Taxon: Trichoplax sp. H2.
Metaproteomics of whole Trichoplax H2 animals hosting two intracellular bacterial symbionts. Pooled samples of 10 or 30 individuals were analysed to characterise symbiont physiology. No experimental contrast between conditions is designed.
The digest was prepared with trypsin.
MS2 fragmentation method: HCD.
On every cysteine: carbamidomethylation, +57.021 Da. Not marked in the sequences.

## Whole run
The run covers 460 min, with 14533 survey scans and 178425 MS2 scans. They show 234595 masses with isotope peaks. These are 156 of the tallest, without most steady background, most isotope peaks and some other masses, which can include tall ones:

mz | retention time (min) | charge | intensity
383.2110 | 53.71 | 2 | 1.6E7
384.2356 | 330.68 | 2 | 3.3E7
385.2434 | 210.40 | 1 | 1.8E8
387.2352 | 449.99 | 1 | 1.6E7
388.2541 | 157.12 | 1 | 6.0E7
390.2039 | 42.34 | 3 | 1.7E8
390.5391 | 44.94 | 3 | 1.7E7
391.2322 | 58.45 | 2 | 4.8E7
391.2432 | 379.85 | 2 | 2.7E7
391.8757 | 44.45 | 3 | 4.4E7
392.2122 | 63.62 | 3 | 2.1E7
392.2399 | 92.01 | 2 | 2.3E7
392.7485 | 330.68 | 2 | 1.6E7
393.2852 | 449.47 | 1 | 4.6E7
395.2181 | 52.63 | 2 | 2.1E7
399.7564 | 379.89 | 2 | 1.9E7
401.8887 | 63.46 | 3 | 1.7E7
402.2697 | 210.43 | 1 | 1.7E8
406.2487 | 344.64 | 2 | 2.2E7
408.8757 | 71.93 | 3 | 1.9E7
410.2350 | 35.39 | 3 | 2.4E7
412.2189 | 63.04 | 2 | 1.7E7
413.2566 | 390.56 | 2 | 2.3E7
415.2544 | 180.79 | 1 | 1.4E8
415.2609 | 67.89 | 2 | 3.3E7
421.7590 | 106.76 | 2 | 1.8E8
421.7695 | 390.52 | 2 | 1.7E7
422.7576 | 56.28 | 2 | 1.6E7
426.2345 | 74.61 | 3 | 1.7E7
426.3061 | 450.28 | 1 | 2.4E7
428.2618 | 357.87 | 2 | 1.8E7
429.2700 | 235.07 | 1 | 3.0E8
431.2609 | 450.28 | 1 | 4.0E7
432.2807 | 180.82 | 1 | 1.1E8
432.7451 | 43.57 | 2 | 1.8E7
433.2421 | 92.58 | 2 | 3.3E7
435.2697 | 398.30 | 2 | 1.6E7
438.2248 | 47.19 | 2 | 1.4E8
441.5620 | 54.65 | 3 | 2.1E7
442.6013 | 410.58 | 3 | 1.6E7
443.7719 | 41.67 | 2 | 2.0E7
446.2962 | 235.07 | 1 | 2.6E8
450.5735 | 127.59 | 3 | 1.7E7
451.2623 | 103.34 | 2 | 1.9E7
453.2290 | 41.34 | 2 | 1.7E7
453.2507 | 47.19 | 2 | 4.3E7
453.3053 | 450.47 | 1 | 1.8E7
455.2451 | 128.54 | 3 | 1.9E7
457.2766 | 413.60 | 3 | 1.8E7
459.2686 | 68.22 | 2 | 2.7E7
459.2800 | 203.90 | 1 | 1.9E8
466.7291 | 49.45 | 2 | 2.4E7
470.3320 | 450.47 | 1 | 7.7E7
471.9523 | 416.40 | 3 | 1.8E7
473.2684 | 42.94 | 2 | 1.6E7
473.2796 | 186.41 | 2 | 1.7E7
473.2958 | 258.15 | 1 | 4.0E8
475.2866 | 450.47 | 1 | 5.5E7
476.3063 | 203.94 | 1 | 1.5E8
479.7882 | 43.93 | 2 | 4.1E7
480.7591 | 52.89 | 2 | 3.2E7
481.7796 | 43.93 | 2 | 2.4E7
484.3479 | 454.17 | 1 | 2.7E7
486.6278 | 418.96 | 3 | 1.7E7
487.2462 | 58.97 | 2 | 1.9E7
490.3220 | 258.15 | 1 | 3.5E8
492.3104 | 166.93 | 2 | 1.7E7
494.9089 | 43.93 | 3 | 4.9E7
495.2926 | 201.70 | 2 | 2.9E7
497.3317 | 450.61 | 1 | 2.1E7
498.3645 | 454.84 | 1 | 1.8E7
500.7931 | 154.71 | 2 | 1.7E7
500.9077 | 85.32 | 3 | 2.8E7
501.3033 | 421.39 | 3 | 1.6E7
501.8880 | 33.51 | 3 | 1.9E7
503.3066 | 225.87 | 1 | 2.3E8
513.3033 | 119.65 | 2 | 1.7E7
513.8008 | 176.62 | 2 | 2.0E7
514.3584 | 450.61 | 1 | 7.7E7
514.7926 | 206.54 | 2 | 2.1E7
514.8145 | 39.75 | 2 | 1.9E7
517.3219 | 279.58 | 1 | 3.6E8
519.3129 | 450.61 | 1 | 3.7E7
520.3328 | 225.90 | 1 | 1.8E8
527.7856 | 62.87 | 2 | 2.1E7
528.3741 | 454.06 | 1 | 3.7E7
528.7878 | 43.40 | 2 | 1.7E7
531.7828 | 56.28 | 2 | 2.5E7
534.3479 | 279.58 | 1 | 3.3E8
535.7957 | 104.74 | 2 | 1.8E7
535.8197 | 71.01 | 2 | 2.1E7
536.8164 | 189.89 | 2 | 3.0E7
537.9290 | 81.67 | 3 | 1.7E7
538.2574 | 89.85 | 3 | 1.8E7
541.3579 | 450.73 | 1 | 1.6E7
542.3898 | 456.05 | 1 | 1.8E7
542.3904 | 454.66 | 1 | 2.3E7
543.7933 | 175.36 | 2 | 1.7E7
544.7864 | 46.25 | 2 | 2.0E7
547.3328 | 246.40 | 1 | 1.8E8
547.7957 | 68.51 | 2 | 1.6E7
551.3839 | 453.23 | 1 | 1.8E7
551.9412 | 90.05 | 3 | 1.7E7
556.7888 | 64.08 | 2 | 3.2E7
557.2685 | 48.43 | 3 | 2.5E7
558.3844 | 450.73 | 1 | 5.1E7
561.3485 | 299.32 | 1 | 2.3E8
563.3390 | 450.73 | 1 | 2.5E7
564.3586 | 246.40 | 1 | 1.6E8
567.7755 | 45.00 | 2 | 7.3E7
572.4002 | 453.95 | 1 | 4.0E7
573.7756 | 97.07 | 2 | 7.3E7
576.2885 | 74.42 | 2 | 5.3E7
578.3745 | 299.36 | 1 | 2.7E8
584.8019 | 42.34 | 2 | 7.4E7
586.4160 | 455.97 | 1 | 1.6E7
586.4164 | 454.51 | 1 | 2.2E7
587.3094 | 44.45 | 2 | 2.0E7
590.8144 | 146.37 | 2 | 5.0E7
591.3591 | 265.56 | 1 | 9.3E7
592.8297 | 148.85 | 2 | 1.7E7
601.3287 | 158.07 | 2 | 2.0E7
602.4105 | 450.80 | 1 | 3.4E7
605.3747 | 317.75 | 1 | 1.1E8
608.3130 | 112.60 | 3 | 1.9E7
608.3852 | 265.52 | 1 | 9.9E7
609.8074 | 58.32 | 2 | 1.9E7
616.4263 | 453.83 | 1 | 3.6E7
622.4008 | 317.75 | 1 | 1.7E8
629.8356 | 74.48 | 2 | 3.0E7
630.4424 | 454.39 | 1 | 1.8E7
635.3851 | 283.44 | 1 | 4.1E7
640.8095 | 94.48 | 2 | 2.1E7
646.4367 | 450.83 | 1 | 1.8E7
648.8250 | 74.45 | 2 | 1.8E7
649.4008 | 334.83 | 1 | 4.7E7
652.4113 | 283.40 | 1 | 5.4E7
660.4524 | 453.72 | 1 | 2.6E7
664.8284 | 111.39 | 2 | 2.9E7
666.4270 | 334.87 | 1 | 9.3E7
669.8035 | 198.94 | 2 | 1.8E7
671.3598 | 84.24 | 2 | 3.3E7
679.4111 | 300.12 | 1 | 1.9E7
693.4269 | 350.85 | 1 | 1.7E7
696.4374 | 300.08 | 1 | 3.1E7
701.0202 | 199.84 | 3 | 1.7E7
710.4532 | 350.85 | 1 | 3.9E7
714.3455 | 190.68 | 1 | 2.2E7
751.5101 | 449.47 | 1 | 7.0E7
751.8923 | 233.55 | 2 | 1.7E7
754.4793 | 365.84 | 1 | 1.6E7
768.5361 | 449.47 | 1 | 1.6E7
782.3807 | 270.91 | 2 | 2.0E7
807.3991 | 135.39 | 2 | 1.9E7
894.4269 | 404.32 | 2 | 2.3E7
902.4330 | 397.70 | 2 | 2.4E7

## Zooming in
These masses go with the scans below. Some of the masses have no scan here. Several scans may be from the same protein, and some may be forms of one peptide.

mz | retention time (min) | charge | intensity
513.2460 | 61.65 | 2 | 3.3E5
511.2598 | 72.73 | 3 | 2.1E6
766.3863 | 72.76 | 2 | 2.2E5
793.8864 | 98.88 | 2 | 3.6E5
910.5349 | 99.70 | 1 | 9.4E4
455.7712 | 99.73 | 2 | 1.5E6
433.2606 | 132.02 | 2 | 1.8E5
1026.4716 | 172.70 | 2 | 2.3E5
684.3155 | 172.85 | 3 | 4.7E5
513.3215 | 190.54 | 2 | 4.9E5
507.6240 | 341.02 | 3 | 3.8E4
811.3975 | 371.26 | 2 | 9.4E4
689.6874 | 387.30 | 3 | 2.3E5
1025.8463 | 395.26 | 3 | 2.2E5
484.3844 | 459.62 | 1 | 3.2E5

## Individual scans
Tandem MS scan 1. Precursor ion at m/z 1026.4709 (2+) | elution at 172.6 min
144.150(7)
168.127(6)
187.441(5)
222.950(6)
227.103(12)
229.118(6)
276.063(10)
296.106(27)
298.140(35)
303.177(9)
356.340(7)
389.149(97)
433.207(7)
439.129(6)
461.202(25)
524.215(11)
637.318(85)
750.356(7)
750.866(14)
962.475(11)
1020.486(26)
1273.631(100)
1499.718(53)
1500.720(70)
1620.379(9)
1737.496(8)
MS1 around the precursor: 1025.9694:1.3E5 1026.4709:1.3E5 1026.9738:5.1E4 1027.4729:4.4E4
Shortlist: {"IDCYPEPGVTQNLCTQR via the M+1 peak": 0.90}
Fragment annotation: 303.177 y2, 1020.486 y8, 1273.631 y11, 637.318 y11^2, 1499.718 y13, 229.118 b2, 389.149 b3, 227.103 internal PE, 276.063 internal DC, 439.129 internal DCY, 1500.720 y13 13C

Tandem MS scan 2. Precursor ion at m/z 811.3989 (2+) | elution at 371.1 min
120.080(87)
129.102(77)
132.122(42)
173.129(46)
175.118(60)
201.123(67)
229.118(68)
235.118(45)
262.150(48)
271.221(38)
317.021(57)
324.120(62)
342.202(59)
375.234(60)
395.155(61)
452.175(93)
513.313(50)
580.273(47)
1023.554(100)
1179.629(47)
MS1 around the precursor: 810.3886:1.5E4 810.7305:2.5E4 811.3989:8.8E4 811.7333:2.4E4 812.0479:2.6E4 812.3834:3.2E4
Shortlist: {"[-17.0265]-QDPAGFDTTFALISR": 0.99}
Fragment annotation: 175.118 y1, 262.150 y2, 375.234 y3, 1023.554 y9, 324.120 b3, 395.155 b4, 452.175 b5, 173.129 internal IS-28, 201.123 internal IS, 120.080 imm F

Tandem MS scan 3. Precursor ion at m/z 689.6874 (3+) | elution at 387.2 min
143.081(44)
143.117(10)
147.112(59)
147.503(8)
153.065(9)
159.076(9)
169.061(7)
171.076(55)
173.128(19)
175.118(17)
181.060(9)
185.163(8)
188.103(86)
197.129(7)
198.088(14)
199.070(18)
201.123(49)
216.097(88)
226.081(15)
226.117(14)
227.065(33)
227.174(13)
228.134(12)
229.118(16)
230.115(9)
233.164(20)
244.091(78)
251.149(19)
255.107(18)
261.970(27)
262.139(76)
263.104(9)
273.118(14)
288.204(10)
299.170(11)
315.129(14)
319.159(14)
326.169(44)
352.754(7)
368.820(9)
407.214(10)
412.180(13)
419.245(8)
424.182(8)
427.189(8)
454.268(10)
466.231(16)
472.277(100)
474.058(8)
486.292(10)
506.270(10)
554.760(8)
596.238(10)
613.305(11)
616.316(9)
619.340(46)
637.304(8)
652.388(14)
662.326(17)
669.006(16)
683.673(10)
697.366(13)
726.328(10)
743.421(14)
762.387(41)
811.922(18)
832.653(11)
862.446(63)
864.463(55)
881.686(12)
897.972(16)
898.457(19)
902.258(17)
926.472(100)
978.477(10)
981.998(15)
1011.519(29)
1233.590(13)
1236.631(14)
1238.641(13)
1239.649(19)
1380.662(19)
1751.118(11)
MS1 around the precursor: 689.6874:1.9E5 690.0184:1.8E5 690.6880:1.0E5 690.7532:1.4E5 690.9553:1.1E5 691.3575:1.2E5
Shortlist: {"NTGATVMRPLMFEFPLDK": 0.99}
Fragment annotation: 147.112 y1, 262.139 y2, 472.277 y4, 619.340 y5, 1236.631 y10, 762.387 y12^2, 811.922 y13^2, 862.446 y14^2, 897.972 y15^2, 926.472 y16^2, 216.097 b2, 273.118 b3, 454.268 y4-18, 198.088 b2-18, 199.070 b2-17, 255.107 b3-18, 427.189 b5-18, 188.103 a2, 683.673 p-18^3, 159.076 internal TG, 173.128 internal TV-28, 201.123 internal TV, 229.118 internal LD, 230.115 internal TGA, 326.169 internal PLD

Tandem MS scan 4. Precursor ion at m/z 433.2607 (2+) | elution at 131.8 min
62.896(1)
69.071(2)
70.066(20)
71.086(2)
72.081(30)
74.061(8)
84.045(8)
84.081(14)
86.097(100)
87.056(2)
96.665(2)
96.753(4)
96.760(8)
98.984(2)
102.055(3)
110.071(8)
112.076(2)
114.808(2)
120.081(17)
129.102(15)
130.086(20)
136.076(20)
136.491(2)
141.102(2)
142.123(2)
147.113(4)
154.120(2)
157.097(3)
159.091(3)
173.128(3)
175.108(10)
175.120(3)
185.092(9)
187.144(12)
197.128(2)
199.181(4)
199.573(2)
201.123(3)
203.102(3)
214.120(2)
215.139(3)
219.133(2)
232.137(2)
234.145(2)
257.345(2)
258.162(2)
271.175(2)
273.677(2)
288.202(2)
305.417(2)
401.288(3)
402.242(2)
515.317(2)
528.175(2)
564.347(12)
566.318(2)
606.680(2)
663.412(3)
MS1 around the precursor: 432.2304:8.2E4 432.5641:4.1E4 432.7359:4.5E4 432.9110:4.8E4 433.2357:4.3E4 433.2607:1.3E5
Shortlist: {"TTVYILR": 0.99}
Fragment annotation: 175.120 y1, 288.202 y2, 401.288 y3, 564.347 y4, 663.412 y5, 203.102 b2, 271.175 y2-17, 185.092 b2-18, 74.061 a1, 175.108 a2, 173.128 internal TV-28, 201.123 internal TV, 72.081 imm V, 86.097 imm L/I, 136.076 imm Y

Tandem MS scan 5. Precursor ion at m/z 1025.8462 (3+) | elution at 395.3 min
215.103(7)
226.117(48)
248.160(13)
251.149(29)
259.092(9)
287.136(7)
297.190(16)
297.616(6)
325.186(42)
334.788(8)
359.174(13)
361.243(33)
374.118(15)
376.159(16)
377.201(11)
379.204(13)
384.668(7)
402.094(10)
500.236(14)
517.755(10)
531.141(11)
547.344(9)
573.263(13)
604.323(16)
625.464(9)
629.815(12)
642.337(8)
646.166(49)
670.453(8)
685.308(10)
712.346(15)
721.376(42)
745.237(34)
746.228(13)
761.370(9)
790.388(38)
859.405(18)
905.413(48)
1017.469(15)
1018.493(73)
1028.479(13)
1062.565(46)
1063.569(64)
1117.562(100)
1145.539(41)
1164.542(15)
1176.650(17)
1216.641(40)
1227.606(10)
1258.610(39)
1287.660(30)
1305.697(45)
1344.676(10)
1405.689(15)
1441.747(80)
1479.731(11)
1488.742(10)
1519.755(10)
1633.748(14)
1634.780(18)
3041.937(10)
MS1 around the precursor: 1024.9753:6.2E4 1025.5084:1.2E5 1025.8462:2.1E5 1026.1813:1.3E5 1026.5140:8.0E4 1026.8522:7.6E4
Shortlist: {"IHQFDAFSAQLFGGNPGAVVLDADNLTEK via the M+1 peak": 0.98}
Fragment annotation: 377.201 y3, 604.323 y5, 790.388 y7, 905.413 y8, 1018.493 y9, 1117.562 y10, 1216.641 y11, 1287.660 y12, 1344.676 y13, 1441.747 y14, 721.376 y14^2, 251.149 b2, 379.204 b3, 712.346 b6, 859.405 b7, 1017.469 b9, 1145.539 b10, 573.263 b10^2, 1258.610 b11, 629.815 b11^2, 1405.689 b12, 1519.755 b14, 1633.748 b15, 500.236 b9-18^2, 1227.606 b24-17^2, 226.117 internal PGA, 325.186 internal PGAV, 376.159 internal FGGN

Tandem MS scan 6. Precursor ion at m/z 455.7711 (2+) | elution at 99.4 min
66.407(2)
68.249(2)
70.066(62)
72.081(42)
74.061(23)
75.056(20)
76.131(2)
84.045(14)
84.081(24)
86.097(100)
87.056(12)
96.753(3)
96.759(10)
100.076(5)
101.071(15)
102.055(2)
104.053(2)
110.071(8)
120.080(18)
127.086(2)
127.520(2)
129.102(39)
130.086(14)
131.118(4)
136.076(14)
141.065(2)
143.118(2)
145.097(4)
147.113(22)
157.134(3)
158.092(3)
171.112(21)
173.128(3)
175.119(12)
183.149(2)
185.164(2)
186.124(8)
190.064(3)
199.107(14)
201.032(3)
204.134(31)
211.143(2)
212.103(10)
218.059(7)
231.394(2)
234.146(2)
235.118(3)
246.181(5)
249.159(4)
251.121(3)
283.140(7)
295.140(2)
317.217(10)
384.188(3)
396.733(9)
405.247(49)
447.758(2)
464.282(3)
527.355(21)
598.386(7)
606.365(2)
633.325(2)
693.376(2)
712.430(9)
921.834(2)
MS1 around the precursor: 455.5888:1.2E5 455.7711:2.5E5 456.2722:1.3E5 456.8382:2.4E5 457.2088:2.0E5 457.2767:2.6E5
Shortlist: {"TPNAPLIGK": 0.99}
Fragment annotation: 147.113 y1, 204.134 y2, 317.217 y3, 527.355 y5, 598.386 y6, 712.430 y7, 405.247 y8^2, 199.107 b2, 384.188 b4, 129.102 y1-18, 130.086 y1-17, 186.124 y2-18, 396.733 y8-17^2, 295.140 b3-18, 74.061 a1, 171.112 a2, 183.149 internal PL-28, 211.143 internal PL, 212.103 internal PN, 283.140 internal PNA, 70.066 imm P, 84.081 imm K-17, 86.097 imm L/I, 87.056 imm N

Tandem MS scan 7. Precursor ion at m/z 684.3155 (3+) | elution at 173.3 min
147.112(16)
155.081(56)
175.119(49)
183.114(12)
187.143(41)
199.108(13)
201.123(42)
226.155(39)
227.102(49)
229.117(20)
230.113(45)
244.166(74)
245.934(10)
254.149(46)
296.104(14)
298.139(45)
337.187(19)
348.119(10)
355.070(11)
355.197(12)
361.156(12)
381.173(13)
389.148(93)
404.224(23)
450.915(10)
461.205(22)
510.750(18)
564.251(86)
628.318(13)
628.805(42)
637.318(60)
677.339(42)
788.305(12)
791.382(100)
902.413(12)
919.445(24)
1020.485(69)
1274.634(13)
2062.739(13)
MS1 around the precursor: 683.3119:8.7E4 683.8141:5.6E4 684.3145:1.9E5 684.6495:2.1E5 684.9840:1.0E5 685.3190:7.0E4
Shortlist: {"IDCYPEPGVTQNLCTQR": 0.99}
Fragment annotation: 175.119 y1, 404.224 y3, 564.251 y4, 677.339 y5, 791.382 y6, 919.445 y7, 1020.485 y8, 510.750 y8^2, 637.318 y11^2, 229.117 b2, 389.148 b3, 902.413 y7-17, 628.318 y11-18^2, 628.805 y11-17^2, 201.123 a2, 361.156 a3, 155.081 internal PG, 199.108 internal PE-28, 227.102 internal PE, 230.113 internal TQ, 254.149 internal PGV, 355.197 internal PGVT, 381.173 internal PEPG

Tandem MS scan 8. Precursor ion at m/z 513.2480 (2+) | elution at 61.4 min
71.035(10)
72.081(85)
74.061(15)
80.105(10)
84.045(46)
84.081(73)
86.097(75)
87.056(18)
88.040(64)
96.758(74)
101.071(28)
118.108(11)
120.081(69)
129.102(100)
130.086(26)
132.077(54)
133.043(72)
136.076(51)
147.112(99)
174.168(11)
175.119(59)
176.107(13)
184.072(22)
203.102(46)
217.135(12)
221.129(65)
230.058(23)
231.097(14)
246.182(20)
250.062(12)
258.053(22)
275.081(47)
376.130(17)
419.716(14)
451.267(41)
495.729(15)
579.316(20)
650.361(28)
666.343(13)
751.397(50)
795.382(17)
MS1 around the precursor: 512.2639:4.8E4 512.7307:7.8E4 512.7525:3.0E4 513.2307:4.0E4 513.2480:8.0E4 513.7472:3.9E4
Shortlist: {"CNTAQYLR": 0.90}
Fragment annotation: 175.119 y1, 451.267 y3, 579.316 y4, 650.361 y5, 275.081 b2, 376.130 b3, 258.053 b2-17, 133.043 a1, 74.061 imm T, 84.045 imm Q-17, 86.097 imm L/I, 87.056 imm N, 101.071 imm Q, 136.076 imm Y

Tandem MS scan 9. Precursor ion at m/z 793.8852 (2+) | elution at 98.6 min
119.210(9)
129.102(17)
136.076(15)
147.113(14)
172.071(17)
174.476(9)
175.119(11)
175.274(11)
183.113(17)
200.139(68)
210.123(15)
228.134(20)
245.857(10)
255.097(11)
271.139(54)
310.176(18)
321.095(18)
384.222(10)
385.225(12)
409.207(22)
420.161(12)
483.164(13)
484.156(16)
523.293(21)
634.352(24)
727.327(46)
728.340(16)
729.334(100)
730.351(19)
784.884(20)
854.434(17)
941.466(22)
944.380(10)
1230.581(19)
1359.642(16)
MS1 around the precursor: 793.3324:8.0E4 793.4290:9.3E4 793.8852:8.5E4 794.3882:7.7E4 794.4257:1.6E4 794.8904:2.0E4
Shortlist: {"QVESTTSGYSATLSR": 0.90}
Fragment annotation: 175.119 y1, 634.352 y6, 854.434 y8, 941.466 y9, 1230.581 y12, 1359.642 y13, 228.134 b2, 210.123 b2-18, 200.139 a2, 784.884 p-18^2, 136.076 imm Y

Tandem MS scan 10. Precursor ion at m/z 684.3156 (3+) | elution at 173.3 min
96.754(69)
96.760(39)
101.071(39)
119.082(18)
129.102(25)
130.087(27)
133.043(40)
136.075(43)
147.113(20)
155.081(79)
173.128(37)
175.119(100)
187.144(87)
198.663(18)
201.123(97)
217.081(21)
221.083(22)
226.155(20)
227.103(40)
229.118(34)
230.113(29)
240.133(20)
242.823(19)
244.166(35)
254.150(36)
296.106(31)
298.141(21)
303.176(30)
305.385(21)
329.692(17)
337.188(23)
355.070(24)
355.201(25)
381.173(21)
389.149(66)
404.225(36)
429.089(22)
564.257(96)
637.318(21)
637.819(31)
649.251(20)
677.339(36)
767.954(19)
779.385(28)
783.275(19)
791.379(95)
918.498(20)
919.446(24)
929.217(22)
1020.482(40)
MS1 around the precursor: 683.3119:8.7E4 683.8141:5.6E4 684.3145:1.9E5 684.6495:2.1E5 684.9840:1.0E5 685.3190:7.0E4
Same precursor as scan 7 and at about the same time. The peaks in common include scan 7's y1, y3, y4, y5, y6, y7, y8 and y11^2.
Shortlist: {"IDCYPEPGVTQNLCTQR": 0.99}
Fragment annotation: 175.119 y1, 303.176 y2, 404.225 y3, 564.257 y4, 677.339 y5, 791.379 y6, 919.446 y7, 1020.482 y8, 637.318 y11^2, 229.118 b2, 389.149 b3, 201.123 a2, 254.150 internal PGV, 101.071 imm Q, 133.043 imm C(cam), 136.075 imm Y, 637.819 y11^2 13C

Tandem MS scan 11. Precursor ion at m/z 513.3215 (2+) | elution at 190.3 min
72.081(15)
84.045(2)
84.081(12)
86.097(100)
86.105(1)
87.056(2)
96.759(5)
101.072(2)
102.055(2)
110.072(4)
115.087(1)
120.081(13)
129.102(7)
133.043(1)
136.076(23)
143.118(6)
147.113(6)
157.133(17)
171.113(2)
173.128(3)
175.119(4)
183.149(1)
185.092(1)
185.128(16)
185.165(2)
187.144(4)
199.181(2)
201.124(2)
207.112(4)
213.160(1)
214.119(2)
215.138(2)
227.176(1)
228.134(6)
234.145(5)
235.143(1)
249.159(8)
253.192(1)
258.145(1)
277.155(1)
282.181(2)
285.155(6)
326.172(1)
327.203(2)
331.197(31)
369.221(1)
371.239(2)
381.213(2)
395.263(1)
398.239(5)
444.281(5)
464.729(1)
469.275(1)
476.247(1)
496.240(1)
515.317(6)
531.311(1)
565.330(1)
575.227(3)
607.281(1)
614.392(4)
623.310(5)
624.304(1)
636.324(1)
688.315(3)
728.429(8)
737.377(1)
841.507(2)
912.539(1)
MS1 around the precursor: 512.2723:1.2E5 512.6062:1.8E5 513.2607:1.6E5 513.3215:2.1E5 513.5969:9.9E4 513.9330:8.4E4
Shortlist: {"LAINVAIPSK": 0.99}
Fragment annotation: 147.113 y1, 234.145 y2, 331.197 y3, 444.281 y4, 515.317 y5, 614.392 y6, 728.429 y7, 841.507 y8, 185.128 b2, 129.102 y1-18, 249.159 y5-18^2, 565.330 b6-17, 157.133 a2, 143.118 internal VA-28, 171.113 internal VA, 185.092 internal PS, 214.119 internal NV, 228.134 internal IN, 282.181 internal AIP, 285.155 internal NVA, 327.203 internal INV, 398.239 internal AINV, 72.081 imm V, 84.081 imm K-17, 86.097 imm L/I, 87.056 imm N
Likely interfering peptide: KSEDDLLLQDFSK (3+, m/z 513.26): 381.213 y3, 496.240 y4, 575.227 b5, 688.315 b6, 737.377 y6

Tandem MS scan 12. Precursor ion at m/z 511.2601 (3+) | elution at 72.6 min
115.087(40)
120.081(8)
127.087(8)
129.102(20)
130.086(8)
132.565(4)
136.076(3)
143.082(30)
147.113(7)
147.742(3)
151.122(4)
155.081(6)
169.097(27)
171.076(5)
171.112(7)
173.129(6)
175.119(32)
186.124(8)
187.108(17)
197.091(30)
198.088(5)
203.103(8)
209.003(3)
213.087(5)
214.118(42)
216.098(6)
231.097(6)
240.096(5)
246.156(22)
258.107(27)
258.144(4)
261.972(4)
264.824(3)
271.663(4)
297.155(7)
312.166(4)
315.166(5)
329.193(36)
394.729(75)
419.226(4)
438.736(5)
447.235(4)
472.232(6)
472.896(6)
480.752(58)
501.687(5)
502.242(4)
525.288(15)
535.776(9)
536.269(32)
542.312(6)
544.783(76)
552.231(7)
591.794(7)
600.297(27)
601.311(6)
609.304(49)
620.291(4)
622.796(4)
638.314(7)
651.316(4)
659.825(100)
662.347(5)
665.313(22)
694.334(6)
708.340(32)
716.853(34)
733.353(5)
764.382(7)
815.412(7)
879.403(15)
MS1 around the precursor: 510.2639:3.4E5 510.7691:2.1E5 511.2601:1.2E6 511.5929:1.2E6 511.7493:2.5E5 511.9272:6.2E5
Shortlist: {"VNTEQGDFVGRPGR": 0.99}
Fragment annotation: 175.119 y1, 329.193 y3, 542.312 y5, 271.663 y5^2, 394.729 y7^2, 480.752 y9^2, 544.783 y10^2, 609.304 y11^2, 659.825 y12^2, 716.853 y13^2, 214.118 b2, 315.166 b3, 312.166 y3-17, 525.288 y5-17, 535.776 y10-18^2, 536.269 y10-17^2, 600.297 y11-18^2, 651.316 y12-17^2, 708.340 y13-17^2, 197.091 b2-17, 297.155 b3-18, 186.124 a2, 127.087 internal PG-28, 155.081 internal PG, 198.088 internal NT-18, 203.103 internal TE-28, 213.087 internal TE-18, 216.098 internal NT, 231.097 internal TE, 240.096 internal EQ-18, 258.107 internal EQ, 120.081 imm F

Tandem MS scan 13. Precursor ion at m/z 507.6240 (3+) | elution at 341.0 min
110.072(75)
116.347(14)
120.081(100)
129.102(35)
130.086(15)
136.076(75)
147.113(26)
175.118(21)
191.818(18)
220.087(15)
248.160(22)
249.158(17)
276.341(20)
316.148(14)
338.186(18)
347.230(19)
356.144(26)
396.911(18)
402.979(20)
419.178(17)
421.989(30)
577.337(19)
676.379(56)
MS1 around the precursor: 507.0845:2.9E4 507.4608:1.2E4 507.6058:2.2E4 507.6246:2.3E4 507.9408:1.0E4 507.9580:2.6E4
Shortlist: no peptide assigned

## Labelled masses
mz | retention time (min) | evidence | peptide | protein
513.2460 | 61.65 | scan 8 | CNTAQYLR | Maltase (B3RZE9)
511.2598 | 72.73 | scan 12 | VNTEQGDFVGRPGR | Uncharacterized protein (B3S9G4)
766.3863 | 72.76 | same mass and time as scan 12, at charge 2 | VNTEQGDFVGRPGR | Uncharacterized protein (B3S9G4)
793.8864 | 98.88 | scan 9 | QVESTTSGYSATLSR | Maltase (B3RZE9)
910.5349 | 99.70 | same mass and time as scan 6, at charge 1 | TPNAPLIGK | Maltase (B3RZE9)
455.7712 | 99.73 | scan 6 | TPNAPLIGK | Maltase (B3RZE9)
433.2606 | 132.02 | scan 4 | TTVYILR | Uncharacterized protein (B3S9G4)
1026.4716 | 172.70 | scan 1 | IDCYPEPGVTQNLCTQR via the M+1 peak | Maltase (B3RZE9)
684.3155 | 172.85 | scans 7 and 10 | IDCYPEPGVTQNLCTQR | Maltase (B3RZE9)
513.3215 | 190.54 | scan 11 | LAINVAIPSK | Maltase (B3RZE9)
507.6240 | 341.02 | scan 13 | not assigned | -
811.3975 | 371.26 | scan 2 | [-17.0265]-QDPAGFDTTFALISR | Maltase (B3RZE9)
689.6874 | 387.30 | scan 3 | NTGATVMRPLMFEFPLDK | Maltase (B3RZE9)
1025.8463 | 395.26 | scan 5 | IHQFDAFSAQLFGGNPGAVVLDADNLTEK via the M+1 peak | Uncharacterized protein (B3S9G4)
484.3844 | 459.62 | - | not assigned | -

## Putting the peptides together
- Scans 1, 2, 3, 6, 7, 8, 9, 10 and 11: 7 peptides of Maltase (TRIADDRAFT_26932, B3RZE9, Trichoplax adhaerens). These scans cover residues 75-91, 121-143, 149-158, 460-468, 674-688 and 710-727 of its 990 residues.
- Scans 4, 5 and 12: 3 peptides of Uncharacterized protein (TRIADDRAFT_60898, B3S9G4, Trichoplax adhaerens). These scans cover residues 6-34 and 255-275 of its 298 residues.